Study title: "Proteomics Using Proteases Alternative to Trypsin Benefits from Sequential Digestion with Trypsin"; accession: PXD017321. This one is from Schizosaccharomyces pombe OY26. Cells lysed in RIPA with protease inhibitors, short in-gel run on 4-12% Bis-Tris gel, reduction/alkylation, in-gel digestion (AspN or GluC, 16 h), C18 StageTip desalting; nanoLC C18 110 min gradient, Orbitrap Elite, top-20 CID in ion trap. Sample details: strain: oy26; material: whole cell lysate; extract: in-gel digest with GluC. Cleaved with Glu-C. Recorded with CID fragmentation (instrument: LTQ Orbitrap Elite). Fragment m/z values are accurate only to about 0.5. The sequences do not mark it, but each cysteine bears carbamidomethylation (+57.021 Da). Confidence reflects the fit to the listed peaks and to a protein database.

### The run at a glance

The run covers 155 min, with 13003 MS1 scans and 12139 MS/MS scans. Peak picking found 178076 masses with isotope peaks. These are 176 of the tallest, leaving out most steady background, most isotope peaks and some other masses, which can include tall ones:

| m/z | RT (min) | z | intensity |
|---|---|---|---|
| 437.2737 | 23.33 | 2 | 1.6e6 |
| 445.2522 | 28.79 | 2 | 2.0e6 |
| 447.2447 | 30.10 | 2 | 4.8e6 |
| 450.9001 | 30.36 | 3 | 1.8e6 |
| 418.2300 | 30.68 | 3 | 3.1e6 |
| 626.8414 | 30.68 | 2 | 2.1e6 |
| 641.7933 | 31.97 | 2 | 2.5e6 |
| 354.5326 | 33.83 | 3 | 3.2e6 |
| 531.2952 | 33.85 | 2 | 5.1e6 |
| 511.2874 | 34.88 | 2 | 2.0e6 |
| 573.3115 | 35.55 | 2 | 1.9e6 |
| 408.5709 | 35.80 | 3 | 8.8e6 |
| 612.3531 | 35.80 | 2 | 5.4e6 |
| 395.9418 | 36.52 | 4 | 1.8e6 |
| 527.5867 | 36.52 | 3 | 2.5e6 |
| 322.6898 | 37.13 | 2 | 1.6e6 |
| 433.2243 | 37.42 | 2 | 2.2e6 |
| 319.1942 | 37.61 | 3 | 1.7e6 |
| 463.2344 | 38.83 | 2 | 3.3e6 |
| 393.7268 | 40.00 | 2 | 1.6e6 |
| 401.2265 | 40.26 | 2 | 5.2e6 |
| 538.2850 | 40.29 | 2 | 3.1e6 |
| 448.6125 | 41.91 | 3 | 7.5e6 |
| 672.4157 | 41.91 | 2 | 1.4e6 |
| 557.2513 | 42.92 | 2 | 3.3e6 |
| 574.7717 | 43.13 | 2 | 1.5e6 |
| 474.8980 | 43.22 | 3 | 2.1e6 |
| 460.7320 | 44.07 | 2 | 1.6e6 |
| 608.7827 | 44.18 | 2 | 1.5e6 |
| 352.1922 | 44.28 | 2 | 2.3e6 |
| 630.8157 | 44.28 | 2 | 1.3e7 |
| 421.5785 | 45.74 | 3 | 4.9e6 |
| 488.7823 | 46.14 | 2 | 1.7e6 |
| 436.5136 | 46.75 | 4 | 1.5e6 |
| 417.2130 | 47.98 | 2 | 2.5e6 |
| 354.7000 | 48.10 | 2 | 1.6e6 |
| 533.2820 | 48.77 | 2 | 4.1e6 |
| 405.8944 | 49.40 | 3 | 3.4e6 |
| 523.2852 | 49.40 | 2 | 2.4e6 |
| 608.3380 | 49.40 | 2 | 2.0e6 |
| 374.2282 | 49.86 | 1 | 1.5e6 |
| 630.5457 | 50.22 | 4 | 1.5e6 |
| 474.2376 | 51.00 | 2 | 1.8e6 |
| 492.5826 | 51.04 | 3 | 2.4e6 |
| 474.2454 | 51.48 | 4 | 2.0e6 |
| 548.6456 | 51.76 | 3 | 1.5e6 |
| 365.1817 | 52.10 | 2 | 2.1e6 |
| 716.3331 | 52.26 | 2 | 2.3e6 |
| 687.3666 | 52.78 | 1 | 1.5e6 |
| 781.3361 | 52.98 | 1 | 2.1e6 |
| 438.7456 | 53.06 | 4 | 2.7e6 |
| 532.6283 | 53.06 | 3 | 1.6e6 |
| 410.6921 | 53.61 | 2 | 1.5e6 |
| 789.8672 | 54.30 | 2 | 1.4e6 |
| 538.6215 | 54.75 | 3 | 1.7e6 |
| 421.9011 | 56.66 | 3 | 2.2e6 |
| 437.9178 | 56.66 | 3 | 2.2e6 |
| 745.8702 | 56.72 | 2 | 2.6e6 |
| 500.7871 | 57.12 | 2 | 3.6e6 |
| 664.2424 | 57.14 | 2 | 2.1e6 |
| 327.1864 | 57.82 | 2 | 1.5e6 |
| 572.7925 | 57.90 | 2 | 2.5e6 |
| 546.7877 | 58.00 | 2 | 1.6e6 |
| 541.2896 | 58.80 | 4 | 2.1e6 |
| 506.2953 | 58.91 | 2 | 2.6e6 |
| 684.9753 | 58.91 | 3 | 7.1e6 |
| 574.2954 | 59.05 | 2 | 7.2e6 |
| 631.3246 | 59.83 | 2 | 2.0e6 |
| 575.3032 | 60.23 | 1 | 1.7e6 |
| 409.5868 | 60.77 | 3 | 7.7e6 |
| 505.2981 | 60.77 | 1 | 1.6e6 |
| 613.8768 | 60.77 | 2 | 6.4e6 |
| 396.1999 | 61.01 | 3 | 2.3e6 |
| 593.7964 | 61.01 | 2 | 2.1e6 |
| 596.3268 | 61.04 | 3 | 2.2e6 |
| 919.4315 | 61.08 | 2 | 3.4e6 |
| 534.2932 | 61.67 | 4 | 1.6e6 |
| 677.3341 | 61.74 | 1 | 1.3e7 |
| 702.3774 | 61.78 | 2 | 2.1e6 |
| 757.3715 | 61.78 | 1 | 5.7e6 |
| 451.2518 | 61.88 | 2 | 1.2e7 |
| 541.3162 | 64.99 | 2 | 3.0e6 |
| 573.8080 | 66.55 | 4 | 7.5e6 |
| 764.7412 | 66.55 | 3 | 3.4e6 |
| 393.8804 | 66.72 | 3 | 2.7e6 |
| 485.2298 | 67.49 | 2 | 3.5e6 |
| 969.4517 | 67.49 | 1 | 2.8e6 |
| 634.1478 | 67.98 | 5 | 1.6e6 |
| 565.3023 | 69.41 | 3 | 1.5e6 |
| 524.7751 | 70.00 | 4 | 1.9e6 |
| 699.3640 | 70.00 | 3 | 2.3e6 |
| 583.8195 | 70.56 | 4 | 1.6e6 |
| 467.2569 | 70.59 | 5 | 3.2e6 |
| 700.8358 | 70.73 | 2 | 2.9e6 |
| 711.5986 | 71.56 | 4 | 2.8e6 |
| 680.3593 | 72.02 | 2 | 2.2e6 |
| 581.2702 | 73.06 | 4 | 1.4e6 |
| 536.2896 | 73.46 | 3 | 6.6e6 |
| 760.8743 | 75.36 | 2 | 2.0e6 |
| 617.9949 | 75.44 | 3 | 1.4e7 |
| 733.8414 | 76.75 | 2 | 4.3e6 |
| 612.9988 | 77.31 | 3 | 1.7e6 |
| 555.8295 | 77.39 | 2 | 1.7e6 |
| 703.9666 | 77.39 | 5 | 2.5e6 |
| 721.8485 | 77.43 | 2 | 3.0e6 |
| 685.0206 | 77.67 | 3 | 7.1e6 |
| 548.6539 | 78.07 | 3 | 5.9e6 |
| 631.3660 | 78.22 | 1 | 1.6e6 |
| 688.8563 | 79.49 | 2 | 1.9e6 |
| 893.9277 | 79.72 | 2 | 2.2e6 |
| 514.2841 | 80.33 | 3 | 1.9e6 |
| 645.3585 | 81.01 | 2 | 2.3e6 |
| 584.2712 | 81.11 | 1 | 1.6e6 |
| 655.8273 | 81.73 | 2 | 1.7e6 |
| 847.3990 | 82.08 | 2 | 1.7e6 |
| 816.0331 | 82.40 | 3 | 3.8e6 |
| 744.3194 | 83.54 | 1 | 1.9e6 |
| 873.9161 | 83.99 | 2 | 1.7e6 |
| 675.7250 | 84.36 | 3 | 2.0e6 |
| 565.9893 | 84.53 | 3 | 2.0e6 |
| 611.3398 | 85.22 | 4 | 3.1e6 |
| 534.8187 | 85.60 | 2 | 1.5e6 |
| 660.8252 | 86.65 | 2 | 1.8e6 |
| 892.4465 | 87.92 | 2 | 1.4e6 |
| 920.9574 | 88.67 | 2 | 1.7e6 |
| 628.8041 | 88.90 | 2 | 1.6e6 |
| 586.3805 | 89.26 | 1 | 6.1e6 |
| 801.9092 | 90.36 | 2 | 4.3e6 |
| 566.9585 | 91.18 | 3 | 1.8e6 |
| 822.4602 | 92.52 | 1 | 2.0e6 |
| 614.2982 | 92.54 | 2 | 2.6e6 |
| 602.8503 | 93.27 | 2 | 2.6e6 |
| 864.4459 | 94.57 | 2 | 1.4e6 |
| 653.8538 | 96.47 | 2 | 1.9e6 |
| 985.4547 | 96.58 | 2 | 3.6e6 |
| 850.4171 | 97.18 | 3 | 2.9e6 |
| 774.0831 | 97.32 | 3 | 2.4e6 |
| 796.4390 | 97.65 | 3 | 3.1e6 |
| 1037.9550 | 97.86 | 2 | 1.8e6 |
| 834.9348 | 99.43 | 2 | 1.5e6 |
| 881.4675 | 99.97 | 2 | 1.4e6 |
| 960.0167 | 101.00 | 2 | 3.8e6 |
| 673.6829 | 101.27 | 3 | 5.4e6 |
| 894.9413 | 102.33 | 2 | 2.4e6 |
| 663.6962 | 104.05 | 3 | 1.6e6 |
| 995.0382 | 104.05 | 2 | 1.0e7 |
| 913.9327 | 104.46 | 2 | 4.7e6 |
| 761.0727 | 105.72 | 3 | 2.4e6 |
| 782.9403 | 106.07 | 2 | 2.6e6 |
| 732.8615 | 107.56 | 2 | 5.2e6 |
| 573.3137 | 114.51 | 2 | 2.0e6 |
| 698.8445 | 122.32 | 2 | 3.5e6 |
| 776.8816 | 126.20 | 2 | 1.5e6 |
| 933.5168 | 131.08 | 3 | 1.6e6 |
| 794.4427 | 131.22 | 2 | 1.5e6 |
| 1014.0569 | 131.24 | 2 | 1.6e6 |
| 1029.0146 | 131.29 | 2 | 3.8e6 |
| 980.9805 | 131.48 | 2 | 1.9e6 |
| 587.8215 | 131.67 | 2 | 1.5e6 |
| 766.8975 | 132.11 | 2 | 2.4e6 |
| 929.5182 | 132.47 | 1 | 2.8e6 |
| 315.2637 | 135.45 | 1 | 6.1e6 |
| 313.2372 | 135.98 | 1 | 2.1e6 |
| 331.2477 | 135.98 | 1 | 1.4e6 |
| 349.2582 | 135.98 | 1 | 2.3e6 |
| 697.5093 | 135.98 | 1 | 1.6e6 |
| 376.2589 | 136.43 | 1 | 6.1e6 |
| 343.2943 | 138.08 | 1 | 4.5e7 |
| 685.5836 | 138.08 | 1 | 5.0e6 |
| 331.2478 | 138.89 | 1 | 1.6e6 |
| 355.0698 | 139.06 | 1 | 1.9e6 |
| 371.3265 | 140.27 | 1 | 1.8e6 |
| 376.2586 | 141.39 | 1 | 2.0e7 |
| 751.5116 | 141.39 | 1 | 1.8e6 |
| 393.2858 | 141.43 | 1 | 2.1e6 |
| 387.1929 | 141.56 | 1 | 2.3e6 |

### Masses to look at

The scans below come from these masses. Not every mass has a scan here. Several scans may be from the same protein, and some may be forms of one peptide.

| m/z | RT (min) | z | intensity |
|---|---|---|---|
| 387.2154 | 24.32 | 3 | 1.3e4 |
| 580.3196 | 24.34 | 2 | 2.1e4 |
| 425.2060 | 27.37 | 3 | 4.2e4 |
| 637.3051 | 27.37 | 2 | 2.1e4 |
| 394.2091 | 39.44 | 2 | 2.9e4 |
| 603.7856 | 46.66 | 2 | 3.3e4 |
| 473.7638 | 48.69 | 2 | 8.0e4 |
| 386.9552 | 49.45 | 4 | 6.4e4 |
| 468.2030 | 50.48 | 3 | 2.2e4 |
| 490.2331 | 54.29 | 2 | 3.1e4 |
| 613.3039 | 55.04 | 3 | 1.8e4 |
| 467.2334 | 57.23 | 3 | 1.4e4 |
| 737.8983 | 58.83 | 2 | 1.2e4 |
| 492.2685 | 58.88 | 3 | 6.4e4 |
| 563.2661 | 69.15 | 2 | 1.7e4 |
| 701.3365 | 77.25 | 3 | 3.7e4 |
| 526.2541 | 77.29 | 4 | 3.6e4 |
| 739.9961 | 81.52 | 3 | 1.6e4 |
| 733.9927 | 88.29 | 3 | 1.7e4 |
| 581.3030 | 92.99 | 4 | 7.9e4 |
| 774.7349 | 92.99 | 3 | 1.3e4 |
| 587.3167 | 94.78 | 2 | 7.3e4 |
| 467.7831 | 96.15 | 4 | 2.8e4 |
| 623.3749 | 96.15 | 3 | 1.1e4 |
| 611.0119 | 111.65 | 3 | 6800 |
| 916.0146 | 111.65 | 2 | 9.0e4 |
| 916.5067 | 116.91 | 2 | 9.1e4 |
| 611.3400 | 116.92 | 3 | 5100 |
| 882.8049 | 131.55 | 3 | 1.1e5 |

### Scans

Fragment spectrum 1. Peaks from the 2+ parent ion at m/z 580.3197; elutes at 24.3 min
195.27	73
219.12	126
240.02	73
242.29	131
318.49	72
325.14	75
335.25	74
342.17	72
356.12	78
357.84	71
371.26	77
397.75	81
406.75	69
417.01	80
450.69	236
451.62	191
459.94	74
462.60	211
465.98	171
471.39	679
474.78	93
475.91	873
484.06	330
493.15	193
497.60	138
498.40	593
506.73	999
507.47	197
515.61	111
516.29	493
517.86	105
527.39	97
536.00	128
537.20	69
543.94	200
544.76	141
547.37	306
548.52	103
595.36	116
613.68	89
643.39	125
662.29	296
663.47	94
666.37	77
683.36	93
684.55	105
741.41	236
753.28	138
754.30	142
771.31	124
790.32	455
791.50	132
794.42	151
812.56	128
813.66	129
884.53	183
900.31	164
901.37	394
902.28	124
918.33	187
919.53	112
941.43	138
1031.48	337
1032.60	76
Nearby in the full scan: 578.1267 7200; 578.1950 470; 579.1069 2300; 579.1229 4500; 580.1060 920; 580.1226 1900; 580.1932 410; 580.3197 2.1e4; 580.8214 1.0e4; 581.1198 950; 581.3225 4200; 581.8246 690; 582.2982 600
Peptide: KIQKDKAEAE 0.99
From: Probable arginine--tRNA ligase, cytoplasmic (mrs1, O74781)
Ions assigned: y2 (219.12) | a3 (342.17) | b6++ (371.26) | b7++ (406.75) | y8++ (459.94) | b8++ (471.39) | b4 (498.40) | b9++ (506.73) | y9++ (516.29) | y5 (547.37) | y5 13C (548.52) | b5-H2O (595.36) | y6 (662.29) | y6 13C (663.47) | b6 (741.41) | y7 (790.32) | y7 13C (791.50) | b7-H2O (794.42) | b7 (812.56) | y8-NH3 (901.37) | y8-NH3 13C (902.28) | y8 (918.33) | y8 13C (919.53) | b8 (941.43) | y9 (1031.48) | y9 13C (1032.60)

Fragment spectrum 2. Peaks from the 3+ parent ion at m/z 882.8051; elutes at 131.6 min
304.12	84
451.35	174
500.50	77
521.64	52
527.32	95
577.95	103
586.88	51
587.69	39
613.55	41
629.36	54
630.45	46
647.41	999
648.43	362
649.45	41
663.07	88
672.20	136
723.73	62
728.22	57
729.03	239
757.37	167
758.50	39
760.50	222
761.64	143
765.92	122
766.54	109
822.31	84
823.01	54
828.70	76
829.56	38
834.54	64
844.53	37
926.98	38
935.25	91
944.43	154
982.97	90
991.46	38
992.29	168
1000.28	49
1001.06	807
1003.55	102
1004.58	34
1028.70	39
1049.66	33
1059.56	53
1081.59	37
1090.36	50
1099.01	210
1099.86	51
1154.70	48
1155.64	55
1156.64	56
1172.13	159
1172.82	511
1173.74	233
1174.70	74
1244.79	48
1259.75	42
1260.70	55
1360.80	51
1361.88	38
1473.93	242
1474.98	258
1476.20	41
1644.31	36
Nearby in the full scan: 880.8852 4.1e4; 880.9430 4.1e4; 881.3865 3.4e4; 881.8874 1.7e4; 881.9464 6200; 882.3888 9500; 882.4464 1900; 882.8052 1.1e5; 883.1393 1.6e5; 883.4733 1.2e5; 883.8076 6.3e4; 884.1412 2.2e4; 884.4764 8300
Peptide: [+42.0106]-ATSVDQISKSLSTLGLQDLPVFRE 0.99
From: Probable arginine--tRNA ligase, cytoplasmic (mrs1, O74781)
Ions assigned: y2 (304.12) | y3 (451.35) | b11++ (586.88) | y5-H2O (629.36) | y5 (647.41) | y5 13C (648.43) | b13-H2O++ (672.20) | b7 (757.37) | b7 13C (758.50) | y6 (760.50) | y6 13C (761.64) | b15++ (765.92) | b16++ (822.31) | b8 (844.53) | b18-H2O++ (935.25) | b18++ (944.43) | y8 (1003.55) | y8 13C (1004.58) | b10 (1059.56) | b21++ (1099.01) | b11-H2O (1154.70) | y10-NH3 (1156.64) | b22++ (1172.13) | b12 (1259.75) | b13 (1360.80) | b13 13C (1361.88) | b14 (1473.93) | y13 (1474.98)

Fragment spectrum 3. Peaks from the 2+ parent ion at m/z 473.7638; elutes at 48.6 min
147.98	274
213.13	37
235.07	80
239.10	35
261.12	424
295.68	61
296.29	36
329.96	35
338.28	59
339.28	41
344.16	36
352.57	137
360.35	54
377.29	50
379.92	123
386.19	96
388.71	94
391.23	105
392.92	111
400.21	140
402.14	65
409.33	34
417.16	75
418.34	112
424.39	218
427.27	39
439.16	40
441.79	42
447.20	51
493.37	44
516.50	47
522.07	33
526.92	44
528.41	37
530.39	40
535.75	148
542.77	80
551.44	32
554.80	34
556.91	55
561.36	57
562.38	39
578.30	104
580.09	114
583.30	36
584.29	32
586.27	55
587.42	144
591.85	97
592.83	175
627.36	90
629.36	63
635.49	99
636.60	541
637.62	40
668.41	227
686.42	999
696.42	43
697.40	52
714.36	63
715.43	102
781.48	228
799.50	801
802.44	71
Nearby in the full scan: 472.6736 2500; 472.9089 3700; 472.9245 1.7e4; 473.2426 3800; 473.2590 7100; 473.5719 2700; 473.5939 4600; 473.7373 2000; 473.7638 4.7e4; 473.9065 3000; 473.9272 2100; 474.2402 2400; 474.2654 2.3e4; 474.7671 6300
Peptide: SGSGKVAVIE 0.99
From: Probable arginine--tRNA ligase, cytoplasmic (mrs1, O74781)
Ions assigned: y1 (147.98) | y2 (261.12) | y3 (360.35) | y8-H2O++ (392.92) | b5-NH3 (400.21) | b5 (417.16) | y5 (530.39) | b7 (587.42) | b8-H2O (668.41) | b8 (686.42) | y7-H2O (697.40) | y7 (715.43) | b9-H2O (781.48) | b9 (799.50) | y8 (802.44)

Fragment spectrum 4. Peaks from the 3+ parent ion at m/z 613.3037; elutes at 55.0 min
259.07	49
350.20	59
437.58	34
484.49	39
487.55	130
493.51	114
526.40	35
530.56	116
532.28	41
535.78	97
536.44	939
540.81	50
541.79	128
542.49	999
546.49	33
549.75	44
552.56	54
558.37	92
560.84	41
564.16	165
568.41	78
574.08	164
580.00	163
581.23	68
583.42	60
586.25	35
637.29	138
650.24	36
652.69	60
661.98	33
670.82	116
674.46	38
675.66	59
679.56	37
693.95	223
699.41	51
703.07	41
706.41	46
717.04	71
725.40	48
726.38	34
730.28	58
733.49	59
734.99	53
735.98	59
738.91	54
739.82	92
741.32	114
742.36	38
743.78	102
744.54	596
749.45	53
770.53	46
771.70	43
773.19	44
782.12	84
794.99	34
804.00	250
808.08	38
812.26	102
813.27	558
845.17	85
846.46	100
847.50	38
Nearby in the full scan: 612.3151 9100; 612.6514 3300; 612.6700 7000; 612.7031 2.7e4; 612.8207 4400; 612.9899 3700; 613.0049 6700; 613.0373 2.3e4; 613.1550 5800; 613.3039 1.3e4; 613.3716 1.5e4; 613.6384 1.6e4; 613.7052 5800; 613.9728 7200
Peptide: not identified

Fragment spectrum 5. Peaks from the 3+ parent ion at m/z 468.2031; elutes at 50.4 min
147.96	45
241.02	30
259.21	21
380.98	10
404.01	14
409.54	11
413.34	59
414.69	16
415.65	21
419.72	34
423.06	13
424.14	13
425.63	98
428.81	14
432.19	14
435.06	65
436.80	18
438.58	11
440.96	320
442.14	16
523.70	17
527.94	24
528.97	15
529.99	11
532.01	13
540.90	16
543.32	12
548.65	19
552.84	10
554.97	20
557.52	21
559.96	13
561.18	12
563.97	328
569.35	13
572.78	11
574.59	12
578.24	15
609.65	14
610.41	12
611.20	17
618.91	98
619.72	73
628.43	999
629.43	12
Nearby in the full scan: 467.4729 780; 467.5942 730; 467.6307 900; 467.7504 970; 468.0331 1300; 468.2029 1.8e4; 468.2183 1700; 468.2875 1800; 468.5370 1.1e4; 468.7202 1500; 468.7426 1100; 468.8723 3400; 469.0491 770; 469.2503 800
Peptide: FFKRMEDGDEE 0.55; EFFKRMEDGDE 0.35
More than one sequence is compatible with the scan.
From: Probable arginine--tRNA ligase, cytoplasmic (mrs1, O74781), if the peptide is right
Ions assigned, assuming the first: y1 (147.96) | y2-H2O (259.21) | b9++ (563.97) | y10++ or b10++ (628.43)

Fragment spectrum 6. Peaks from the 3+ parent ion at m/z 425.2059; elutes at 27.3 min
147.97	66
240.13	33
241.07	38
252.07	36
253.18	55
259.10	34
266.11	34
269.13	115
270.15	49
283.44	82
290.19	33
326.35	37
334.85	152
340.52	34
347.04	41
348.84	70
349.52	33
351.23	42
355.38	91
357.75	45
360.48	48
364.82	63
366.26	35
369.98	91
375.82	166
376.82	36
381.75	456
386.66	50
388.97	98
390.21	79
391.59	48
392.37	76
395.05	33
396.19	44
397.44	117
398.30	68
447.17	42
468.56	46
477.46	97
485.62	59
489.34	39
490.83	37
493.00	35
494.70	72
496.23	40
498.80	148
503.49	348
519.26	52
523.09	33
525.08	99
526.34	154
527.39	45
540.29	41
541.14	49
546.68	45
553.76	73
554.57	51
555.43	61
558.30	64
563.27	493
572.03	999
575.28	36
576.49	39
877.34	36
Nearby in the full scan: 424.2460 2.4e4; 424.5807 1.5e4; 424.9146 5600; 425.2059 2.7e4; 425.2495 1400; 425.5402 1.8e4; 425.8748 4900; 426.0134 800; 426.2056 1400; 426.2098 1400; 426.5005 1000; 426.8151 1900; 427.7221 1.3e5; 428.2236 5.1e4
Peptide: MHKVMQKNEE 0.99
From: Probable arginine--tRNA ligase, cytoplasmic (mrs1, O74781)
Ions assigned: y1 (147.97) | y2-H2O (259.10) | b2 (269.13) | y9+++ (381.75) | b3 (397.44) | b4 (496.23) | y8++ (503.49) | y4 (519.26) | y9++ (572.03) | y7 (877.34)

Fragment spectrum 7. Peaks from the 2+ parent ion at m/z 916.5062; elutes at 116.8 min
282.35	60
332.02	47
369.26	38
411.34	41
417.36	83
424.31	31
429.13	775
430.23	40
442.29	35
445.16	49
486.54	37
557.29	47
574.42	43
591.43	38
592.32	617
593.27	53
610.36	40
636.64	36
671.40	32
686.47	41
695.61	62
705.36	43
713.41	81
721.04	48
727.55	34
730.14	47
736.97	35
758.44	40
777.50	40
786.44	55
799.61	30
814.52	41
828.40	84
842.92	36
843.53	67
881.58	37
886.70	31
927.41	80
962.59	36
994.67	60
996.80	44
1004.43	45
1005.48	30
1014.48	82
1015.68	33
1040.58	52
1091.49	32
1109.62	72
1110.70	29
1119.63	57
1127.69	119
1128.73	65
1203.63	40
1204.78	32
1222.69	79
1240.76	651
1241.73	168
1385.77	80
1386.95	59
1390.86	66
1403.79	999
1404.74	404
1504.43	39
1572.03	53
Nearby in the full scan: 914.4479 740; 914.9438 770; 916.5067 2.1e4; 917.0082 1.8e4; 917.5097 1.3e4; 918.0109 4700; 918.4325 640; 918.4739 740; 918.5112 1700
Peptide: LSKIN[+0.9840]GVDVSLIYPALE 0.98
From: Probable arginine--tRNA ligase, cytoplasmic (mrs1, O74781)
Ions assigned: y3 (332.02) | y4-H2O (411.34) | b4-H2O (424.31) | y4 (429.13) | y4 13C (430.23) | b4 (442.29) | b5 (557.29) | y5-H2O (574.42) | y5 (592.32) | y5 13C (593.27) | b7-H2O (695.61) | y6 (705.36) | b7 (713.41) | b8 (828.40) | b9 (927.41) | b10 (1014.48) | b10 13C (1015.68) | b11-H2O (1109.62) | y10 (1119.63) | b11 (1127.69) | b11 13C (1128.73) | b12-H2O (1222.69) | b12 (1240.76) | b12 13C (1241.73) | b13-H2O (1385.77) | b13-H2O 13C (1386.95) | y13 (1390.86) | b13 (1403.79) | b13 13C (1404.74) | b15 (1572.03)

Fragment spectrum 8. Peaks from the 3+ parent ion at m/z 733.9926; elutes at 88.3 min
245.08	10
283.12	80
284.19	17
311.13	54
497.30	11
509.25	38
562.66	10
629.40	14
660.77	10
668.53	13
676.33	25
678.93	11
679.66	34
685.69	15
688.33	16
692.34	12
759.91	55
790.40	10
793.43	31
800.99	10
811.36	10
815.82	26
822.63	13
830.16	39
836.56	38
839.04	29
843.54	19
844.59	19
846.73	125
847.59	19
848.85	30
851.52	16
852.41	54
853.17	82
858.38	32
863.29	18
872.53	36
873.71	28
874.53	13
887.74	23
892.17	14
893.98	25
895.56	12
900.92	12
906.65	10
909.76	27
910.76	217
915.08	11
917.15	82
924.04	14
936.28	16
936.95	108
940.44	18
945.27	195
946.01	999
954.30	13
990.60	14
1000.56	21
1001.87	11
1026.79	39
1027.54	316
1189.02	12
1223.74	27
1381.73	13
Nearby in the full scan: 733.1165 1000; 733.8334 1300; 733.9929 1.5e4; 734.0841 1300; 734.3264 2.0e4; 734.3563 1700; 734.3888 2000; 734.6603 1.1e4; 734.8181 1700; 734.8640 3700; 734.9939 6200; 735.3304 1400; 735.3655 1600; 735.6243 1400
Peptide: FYADWCGYCKRLAPTYE 0.99
From: Protein disulfide-isomerase C17H9.14c (SPAC17H9.14c, O13811)
Ions assigned: a2 (283.12) | y4 (509.25) | b10++ (676.33) | b13++ (846.73) | y13++ (852.41) | y14++ (909.76) | y15++ or b15++ (945.27)

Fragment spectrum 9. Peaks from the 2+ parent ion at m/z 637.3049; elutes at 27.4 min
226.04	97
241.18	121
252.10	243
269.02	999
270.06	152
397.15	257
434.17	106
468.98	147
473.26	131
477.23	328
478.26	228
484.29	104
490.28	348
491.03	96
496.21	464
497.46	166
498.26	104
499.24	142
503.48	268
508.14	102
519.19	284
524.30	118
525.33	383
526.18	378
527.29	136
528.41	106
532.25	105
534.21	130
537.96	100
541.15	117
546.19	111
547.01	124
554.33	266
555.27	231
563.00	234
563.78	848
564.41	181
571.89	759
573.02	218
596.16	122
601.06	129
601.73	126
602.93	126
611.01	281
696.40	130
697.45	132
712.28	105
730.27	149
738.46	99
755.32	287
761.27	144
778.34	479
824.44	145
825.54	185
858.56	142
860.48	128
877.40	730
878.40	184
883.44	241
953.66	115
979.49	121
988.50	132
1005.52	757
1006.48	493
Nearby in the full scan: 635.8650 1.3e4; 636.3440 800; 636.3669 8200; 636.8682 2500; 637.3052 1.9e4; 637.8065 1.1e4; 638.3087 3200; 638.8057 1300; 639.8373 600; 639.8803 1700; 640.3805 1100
Same neutral mass as scan 6, at another charge and at about the same time. The peaks in common include that scan's b2, b3, b4, y4, y7 and y9++.
Peptide: MHKVMQKNEE 0.99
From: Probable arginine--tRNA ligase, cytoplasmic (mrs1, O74781)
Ions assigned: b2 (269.02) | b3 (397.15) | b4 (496.21) | y4 (519.19) | b9++ (563.78) | y9++ (571.89) | b6 (755.32) | y6-NH3 (761.27) | y6 (778.34) | y7 (877.40) | y7 13C (878.40) | b7 (883.44) | b8-H2O (979.49) | y8 (1005.52) | y8 13C (1006.48)

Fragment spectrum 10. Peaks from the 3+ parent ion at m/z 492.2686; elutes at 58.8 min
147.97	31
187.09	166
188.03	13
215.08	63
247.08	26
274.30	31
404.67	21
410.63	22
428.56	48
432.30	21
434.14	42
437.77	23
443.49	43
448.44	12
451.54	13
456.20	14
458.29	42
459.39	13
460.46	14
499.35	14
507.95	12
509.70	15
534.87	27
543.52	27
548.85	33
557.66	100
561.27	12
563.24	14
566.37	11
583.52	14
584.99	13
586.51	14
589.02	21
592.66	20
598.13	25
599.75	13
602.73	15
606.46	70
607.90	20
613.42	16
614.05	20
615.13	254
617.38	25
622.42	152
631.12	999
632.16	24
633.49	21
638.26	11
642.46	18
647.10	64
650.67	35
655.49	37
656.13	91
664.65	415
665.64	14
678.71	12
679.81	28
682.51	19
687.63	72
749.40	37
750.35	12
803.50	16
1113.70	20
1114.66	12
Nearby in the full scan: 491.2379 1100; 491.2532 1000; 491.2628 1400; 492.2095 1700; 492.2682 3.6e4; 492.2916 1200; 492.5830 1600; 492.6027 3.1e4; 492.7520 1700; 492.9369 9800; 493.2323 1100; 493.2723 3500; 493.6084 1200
Peptide: TLGKVFKNEPNVE 0.99
From: Protein disulfide-isomerase C17H9.14c (SPAC17H9.14c, O13811)
Ions assigned: y1 (147.97) | a2 (187.09) | b2 (215.08) | y2 (247.08) | y4 (458.29) | y4 13C (459.39) | b10-H2O++ (548.85) | b10++ (557.66) | b11++ (615.13) | y11++ (631.12) | b12-H2O++ (655.49) | b12-NH3++ (656.13) | b12++ (664.65) | y12++ (687.63)

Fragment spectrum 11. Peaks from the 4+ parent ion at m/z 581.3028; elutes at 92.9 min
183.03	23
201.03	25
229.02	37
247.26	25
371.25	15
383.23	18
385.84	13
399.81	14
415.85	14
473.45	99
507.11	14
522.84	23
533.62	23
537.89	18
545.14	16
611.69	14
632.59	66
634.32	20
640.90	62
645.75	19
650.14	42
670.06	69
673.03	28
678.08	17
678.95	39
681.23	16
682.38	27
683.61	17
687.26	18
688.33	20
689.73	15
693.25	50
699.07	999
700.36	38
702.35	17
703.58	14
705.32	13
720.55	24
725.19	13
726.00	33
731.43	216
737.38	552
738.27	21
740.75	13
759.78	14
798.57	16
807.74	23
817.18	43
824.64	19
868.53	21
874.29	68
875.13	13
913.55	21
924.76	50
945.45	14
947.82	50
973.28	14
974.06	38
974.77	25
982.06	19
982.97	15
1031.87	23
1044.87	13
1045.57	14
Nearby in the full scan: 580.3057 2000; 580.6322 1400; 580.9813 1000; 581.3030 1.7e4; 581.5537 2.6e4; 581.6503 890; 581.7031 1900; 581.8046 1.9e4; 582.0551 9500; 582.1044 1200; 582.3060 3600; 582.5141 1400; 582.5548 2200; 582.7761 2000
Peptide: LDSLNFDKVVMDDKKDVLVE 0.99
From: Protein disulfide-isomerase C17H9.14c (SPAC17H9.14c, O13811)
Ions assigned: a2 (201.03) | y2 (247.26) | y8++ (473.45) | y18+++ (699.07) | y19-H2O+++ or y19-NH3+++ (731.43) | y19+++ (737.38) | y14++ (817.18) | y16++ (947.82)

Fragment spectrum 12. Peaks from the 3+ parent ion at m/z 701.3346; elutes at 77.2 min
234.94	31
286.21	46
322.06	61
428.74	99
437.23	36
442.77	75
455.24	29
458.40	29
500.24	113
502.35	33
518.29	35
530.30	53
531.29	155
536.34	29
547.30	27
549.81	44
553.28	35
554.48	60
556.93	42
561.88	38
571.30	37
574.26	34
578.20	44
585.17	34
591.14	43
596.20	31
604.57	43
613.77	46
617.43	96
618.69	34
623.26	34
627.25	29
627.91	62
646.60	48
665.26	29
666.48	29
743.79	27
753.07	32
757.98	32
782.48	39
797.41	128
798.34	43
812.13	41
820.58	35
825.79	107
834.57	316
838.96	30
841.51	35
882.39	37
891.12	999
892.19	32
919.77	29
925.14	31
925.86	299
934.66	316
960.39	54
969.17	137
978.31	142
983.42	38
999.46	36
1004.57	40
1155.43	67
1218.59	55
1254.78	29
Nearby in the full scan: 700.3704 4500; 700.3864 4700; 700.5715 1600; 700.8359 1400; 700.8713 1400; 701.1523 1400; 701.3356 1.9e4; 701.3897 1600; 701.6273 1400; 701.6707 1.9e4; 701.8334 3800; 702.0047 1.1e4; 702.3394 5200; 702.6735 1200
Peptide: ADIHHNPVDVYRSYISSE 0.99
From: Probable arginine--tRNA ligase, cytoplasmic (mrs1, O74781)
Ions assigned: y3 (322.06) | b4 (437.23) | b9++ (500.24) | b10++ (549.81) | b5 (574.26) | b16-H2O+++ (617.43) | b13++ (753.07) | b14-H2O++ or b14-NH3++ (825.79) | b14++ (834.57) | y7 (841.51) | b15++ (891.12) | b16-H2O++ or b16-NH3++ (925.86) | b16++ (934.66) | b17-H2O++ (969.17) | b17++ (978.31) | b9 (999.46) | y8 (1004.57) | y10 (1218.59)

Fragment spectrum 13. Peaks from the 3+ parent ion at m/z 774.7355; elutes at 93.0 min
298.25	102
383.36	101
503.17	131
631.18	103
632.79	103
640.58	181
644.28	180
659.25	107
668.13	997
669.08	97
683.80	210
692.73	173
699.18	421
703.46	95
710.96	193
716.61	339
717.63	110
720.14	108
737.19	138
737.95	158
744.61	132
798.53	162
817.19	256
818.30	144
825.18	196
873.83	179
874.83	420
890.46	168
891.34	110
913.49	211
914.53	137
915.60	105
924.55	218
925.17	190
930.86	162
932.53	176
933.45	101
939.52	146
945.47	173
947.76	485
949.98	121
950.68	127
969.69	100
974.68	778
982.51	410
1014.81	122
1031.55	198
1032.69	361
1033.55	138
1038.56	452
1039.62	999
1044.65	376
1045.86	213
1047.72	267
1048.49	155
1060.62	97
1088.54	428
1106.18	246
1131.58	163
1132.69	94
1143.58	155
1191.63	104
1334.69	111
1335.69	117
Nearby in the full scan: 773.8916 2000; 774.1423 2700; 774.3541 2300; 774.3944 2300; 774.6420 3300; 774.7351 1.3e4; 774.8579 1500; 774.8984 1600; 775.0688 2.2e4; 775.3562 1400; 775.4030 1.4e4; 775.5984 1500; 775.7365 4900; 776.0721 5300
Same neutral mass as scan 11, at another charge and at about the same time. The peaks in common include that scan's y14++, y16++ and y18+++.
Peptide: LDSLNFDKVVMDDKKDVLVE 0.99
From: Protein disulfide-isomerase C17H9.14c (SPAC17H9.14c, O13811)
Ions assigned: y18+++ (699.18) | b13-H2O++ (737.95) | y14++ (817.19) | b15++ (874.83) | y15++ (890.46) | b16++ (932.53) | y8 (945.47) | y16++ (947.76) | b9 (1032.69) | b9 13C (1033.55) | b18++ (1038.56) | y18++ (1047.72) | y9 (1060.62) | b19++ (1088.54) | b10 (1131.58) | b10 13C (1132.69) | y10 (1191.63)

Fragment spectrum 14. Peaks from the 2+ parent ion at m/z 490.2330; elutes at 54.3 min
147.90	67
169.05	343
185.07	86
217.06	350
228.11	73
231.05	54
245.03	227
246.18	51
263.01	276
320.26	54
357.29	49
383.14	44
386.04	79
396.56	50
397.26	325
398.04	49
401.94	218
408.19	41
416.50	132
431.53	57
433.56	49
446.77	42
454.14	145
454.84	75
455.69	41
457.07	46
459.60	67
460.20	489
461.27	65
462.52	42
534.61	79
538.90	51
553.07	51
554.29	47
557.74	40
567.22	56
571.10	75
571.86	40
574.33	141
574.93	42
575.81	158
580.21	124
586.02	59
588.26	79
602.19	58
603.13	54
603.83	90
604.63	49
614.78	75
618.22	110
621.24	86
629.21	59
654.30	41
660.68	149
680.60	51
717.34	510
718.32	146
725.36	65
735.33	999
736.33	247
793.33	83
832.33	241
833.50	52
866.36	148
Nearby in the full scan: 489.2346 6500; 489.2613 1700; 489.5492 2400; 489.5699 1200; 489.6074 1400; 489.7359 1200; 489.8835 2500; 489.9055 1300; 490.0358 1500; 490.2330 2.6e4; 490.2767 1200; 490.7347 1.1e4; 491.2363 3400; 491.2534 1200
Peptide: LMNKMVDE 0.99
From: Probable arginine--tRNA ligase, cytoplasmic (mrs1, O74781)
Ions assigned: a2 (217.06) | b2 (245.03) | y2 (263.01) | b5 (618.22) | y5 (621.24) | b6 (717.34) | b6 13C (718.32) | y6 (735.33) | y6 13C (736.33) | b7 (832.33) | b7 13C (833.50) | y7 (866.36)

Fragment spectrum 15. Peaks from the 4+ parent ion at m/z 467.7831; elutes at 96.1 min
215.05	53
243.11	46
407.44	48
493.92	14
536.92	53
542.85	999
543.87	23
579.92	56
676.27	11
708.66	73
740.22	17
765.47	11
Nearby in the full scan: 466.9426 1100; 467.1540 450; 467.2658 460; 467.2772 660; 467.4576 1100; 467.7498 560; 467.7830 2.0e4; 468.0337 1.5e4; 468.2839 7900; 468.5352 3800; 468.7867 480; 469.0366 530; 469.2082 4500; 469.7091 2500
Peptide: LEPLSVAKLLKATVEKE 0.90
From: Probable electron transfer flavoprotein subunit beta (SPAC1805.02c, Q9UTH2)
Ions assigned: a2 (215.05) | b2 (243.11) | y15+++ (542.85) | y6 (676.27) | y13++ (708.66)

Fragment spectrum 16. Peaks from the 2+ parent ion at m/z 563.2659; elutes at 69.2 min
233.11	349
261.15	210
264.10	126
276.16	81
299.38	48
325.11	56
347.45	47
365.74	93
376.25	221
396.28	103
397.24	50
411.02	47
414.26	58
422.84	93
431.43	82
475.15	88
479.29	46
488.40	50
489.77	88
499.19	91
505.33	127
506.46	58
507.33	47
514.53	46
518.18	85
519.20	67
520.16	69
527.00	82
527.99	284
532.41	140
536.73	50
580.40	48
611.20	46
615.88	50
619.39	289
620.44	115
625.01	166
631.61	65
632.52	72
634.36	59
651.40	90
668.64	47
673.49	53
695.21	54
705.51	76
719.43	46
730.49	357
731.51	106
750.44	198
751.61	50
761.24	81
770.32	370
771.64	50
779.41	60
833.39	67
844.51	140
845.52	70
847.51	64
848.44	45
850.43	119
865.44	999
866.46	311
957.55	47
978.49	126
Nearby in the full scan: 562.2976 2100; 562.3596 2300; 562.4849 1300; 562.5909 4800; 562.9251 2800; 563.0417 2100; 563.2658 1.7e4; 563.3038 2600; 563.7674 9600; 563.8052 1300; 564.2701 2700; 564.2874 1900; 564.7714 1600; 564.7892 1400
Peptide: FLDMSNAAKE 0.99
From: Protein disulfide-isomerase C17H9.14c (SPAC17H9.14c, O13811)
Ions assigned: a2 (233.11) | b2 (261.15) | y2 (276.16) | b3 (376.25) | a4 (479.29) | y9++ or b9++ (489.77) | b4 (507.33) | y5 (532.41) | y6 (619.39) | y6 13C (620.44) | y7 (750.44) | y7 13C (751.61) | b7 (779.41) | b8-NH3 (833.39) | y8-H2O (847.51) | b8 (850.43) | y8 (865.44) | y8 13C (866.46) | y9 or b9 (978.49)

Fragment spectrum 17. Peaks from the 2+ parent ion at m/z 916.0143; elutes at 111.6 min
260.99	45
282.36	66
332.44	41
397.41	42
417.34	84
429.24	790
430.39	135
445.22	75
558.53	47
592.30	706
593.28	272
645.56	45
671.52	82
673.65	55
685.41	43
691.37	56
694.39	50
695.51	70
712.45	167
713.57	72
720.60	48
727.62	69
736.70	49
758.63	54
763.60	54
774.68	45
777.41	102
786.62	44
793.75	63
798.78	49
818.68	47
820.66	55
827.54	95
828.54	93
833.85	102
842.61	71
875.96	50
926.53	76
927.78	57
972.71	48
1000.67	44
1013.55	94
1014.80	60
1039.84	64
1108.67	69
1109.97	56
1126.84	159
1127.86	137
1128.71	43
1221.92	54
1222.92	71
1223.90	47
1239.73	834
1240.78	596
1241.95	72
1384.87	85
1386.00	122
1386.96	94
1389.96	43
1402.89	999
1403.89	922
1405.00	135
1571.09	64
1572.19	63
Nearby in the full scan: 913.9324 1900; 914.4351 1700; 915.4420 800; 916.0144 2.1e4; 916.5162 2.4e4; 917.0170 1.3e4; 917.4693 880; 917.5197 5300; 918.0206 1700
Peptide: LSKINGVDVSLIYPALE 0.99
From: Probable arginine--tRNA ligase, cytoplasmic (mrs1, O74781)
Ions assigned: y4 (429.24) | y4 13C (430.39) | y5 (592.30) | y5 13C (593.28) | b7-H2O (694.39) | b7-NH3 (695.51) | b7 (712.45) | b7 13C (713.57) | b8 (827.54) | b9 (926.53) | b10 (1013.55) | b11-H2O (1108.67) | b11 (1126.84) | b11 13C (1127.86) | b12 (1239.73) | b12 13C (1240.78) | b13-H2O (1384.87) | b13 (1402.89) | b13 13C (1403.89)

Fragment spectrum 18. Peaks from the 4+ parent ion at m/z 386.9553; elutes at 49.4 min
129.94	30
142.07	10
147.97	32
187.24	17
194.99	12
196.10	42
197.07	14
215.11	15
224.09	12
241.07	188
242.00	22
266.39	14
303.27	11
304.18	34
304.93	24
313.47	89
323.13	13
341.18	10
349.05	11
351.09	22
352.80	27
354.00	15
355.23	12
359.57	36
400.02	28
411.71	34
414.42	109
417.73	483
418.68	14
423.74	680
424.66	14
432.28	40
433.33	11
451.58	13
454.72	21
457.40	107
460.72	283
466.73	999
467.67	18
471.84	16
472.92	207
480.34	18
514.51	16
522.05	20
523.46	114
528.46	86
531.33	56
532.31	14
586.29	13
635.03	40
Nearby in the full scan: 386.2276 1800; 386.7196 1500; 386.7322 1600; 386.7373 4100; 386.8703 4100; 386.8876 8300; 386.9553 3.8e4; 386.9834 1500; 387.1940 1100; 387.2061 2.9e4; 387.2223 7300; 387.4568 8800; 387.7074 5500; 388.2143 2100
Peptide: no confident match

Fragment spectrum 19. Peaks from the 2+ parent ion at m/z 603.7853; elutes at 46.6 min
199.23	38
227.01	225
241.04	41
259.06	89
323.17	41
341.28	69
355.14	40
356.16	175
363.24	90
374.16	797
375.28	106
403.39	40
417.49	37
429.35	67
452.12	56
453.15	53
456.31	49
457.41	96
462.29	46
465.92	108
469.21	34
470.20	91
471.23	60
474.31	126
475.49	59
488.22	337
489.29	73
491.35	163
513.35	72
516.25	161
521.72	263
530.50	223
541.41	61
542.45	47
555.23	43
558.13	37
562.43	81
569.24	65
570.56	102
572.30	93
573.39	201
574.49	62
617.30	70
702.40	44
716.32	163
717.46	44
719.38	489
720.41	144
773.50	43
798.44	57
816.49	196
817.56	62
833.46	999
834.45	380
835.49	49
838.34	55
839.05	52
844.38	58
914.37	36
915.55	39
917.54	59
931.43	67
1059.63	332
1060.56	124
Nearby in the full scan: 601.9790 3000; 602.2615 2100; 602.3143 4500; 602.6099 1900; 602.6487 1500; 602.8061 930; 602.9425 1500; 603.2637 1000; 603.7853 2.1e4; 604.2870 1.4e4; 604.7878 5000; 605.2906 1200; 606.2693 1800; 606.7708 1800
Peptide: KYAQVENPEE 0.99
From: Probable arginine--tRNA ligase, cytoplasmic (mrs1, O74781)
Ions assigned: y2-H2O (259.06) | y3-H2O (356.16) | b3 (363.24) | y3 (374.16) | y3 13C (375.28) | b8++ (465.92) | y4-H2O (470.20) | b4-NH3 (474.31) | y4 (488.22) | y4 13C (489.29) | b4 (491.35) | b9++ (530.50) | b5-H2O (572.30) | b5-NH3 (573.39) | b5-NH3 13C (574.49) | y5 (617.30) | b6-NH3 (702.40) | y6 (716.32) | y6 13C (717.46) | b6 (719.38) | b6 13C (720.41) | b7-NH3 (816.49) | b7-NH3 13C (817.56) | b7 (833.46) | b7 13C (834.45) | y7 (844.38) | y8 (915.55) | b9 (1059.63) | b9 13C (1060.56)

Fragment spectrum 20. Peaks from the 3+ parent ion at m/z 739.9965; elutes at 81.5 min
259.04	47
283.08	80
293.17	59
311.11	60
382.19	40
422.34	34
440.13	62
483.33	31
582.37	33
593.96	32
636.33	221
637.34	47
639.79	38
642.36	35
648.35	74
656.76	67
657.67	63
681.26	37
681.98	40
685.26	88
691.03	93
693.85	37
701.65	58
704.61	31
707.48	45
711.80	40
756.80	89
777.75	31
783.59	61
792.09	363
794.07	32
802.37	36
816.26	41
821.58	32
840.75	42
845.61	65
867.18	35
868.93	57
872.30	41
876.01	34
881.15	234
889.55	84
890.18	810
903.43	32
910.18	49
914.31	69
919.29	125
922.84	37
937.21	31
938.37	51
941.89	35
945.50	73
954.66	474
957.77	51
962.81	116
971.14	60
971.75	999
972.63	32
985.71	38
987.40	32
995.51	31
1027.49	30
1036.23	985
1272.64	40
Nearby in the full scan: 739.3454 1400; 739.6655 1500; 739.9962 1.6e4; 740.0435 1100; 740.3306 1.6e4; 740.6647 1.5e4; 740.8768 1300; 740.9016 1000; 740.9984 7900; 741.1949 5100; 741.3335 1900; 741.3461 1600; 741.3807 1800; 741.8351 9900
Peptide: FYATWCGHCKSLAPVYEE 0.99
From: Protein disulfide-isomerase C17H9.14c (SPAC17H9.14c, O13811)
Ions assigned: y2-H2O (259.04) | a2 (283.08) | b2-H2O (293.17) | b2 (311.11) | b3 (382.19) | y3 (440.13) | b4 (483.33) | y5 (636.33) | y5 13C (637.34) | y6 (707.48) | b12++ (756.80) | b13++ (792.09) | y7-H2O (802.37) | b15-H2O++ (881.15) | b15++ (890.18) | y15++ (919.29) | y16++ (954.66) | b16-H2O++ or b16-NH3++ (962.81) | b16++ (971.75) | y17++ or b17++ (1036.23)

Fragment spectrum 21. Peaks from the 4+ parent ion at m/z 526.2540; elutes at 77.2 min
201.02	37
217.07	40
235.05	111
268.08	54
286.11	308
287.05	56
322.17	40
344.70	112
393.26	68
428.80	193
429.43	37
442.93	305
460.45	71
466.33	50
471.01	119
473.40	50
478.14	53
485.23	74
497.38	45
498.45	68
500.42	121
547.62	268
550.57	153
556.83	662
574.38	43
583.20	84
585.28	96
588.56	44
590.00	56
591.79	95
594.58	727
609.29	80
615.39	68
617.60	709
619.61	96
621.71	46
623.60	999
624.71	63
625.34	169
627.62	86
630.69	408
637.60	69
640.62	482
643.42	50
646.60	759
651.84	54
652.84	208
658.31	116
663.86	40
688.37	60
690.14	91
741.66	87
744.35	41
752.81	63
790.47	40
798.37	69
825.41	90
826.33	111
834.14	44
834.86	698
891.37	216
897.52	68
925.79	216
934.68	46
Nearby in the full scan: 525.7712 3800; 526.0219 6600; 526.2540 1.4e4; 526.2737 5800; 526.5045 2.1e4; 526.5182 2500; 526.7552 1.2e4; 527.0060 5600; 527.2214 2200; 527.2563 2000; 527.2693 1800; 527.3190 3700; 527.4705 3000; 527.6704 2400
Same neutral mass as scan 12, in a different charge state and at about the same time. The peaks in common include that scan's b5, b9++, b13++, b14++, b15++, b16++ and y3.
Peptide: ADIHHNPVDVYRSYISSE 0.99
From: Probable arginine--tRNA ligase, cytoplasmic (mrs1, O74781)
Ions assigned: y2-H2O (217.07) | y2 (235.05) | y3 (322.17) | b6++ (344.70) | b7++ (393.26) | b8++ (442.93) | b9++ (500.42) | b14+++ (556.83) | b5 (574.38) | b15+++ (594.58) | b16+++ (623.60) | b6 (688.37) | b13++ (752.81) | b14++ (834.86) | b15++ (891.37) | b16++ (934.68)

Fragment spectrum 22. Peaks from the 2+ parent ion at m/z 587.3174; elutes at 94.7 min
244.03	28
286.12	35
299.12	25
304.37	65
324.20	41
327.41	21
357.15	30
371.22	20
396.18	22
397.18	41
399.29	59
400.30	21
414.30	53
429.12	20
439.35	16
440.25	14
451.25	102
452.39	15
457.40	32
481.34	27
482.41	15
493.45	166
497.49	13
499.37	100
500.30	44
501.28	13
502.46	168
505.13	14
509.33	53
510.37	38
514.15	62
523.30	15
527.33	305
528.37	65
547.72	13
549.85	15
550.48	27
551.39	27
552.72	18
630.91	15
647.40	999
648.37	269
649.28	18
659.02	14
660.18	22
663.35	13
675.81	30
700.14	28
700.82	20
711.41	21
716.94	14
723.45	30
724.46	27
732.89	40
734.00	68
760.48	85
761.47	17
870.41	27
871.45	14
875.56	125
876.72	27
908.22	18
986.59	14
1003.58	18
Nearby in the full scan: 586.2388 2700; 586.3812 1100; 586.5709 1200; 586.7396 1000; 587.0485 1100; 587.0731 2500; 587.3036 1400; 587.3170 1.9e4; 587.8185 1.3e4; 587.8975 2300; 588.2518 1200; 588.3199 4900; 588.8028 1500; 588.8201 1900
Compared with scan 2, this peptide measures about 1472.77 Da lighter. Shared peaks include scan 2's y3, y5 and y6.
Peptide: GLQDLPVFRE 0.99
From: Probable arginine--tRNA ligase, cytoplasmic (mrs1, O74781)
Ions assigned: y2-H2O (286.12) | b3 (299.12) | y5++ (324.20) | b4-H2O (396.18) | b4-NH3 (397.18) | b4 (414.30) | y3 (451.25) | y3 13C (452.39) | y8-H2O++ (493.45) | a5 (499.37) | y8++ (502.46) | b5-H2O (509.33) | b5 (527.33) | b5 13C (528.37) | y5 (647.40) | y5 13C (648.37) | b7 (723.45) | y6 (760.48) | y6 13C (761.47) | b8 (870.41) | b8 13C (871.45) | y7 (875.56) | y7 13C (876.72)

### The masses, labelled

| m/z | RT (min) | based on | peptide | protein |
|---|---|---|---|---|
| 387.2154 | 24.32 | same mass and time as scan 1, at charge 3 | KIQKDKAEAE | mrs1 |
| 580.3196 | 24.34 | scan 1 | KIQKDKAEAE | mrs1 |
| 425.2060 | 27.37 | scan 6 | MHKVMQKNEE | mrs1 |
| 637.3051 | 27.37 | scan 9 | MHKVMQKNEE | mrs1 |
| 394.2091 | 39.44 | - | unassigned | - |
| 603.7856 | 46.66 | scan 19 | KYAQVENPEE | mrs1 |
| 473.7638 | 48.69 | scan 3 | SGSGKVAVIE | mrs1 |
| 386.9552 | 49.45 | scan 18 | unassigned | - |
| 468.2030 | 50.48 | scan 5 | FFKRMEDGDEE (uncertain) | mrs1, if the peptide is right |
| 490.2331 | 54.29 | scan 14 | LMNKMVDE | mrs1 |
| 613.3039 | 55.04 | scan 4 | unassigned | - |
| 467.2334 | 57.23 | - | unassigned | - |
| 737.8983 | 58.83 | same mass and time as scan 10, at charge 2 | TLGKVFKNEPNVE | SPAC17H9.14c |
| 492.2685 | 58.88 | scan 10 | TLGKVFKNEPNVE | SPAC17H9.14c |
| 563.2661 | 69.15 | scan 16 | FLDMSNAAKE | SPAC17H9.14c |
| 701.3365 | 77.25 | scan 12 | ADIHHNPVDVYRSYISSE | mrs1 |
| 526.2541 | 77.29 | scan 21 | ADIHHNPVDVYRSYISSE | mrs1 |
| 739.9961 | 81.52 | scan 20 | FYATWCGHCKSLAPVYEE | SPAC17H9.14c |
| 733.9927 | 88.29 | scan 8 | FYADWCGYCKRLAPTYE | SPAC17H9.14c |
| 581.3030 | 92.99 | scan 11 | LDSLNFDKVVMDDKKDVLVE | SPAC17H9.14c |
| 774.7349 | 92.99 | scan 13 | LDSLNFDKVVMDDKKDVLVE | SPAC17H9.14c |
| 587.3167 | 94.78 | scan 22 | GLQDLPVFRE | mrs1 |
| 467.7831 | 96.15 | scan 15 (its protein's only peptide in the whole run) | LEPLSVAKLLKATVEKE | SPAC1805.02c (rests on one peptide) |
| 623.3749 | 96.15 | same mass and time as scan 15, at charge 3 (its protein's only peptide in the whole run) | LEPLSVAKLLKATVEKE | SPAC1805.02c (rests on one peptide) |
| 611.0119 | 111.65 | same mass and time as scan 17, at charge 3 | LSKINGVDVSLIYPALE | mrs1 |
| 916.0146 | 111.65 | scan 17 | LSKINGVDVSLIYPALE | mrs1 |
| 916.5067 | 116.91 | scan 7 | LSKIN[+0.9840]GVDVSLIYPALE | mrs1 |
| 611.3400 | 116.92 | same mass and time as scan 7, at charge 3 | LSKIN[+0.9840]GVDVSLIYPALE | mrs1 |
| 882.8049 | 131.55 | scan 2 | [+42.0106]-ATSVDQISKSLSTLGLQDLPVFRE | mrs1 |

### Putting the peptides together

- Scans 1, 2, 3, 6, 7, 9, 12, 14, 17, 19, 21 and 22: 9 peptides of Probable arginine--tRNA ligase, cytoplasmic (mrs1, O74781). These scans cover residues 2-60, 137-146, 235-244, 313-320 and 441-460 of its 618 residues. Scan 5 may belong here too.
- Scans 8, 10, 11, 13, 16 and 20: 5 peptides of Protein disulfide-isomerase C17H9.14c (SPAC17H9.14c, O13811). These scans cover residues 46-63, 145-194 and 276-285 of its 359 residues.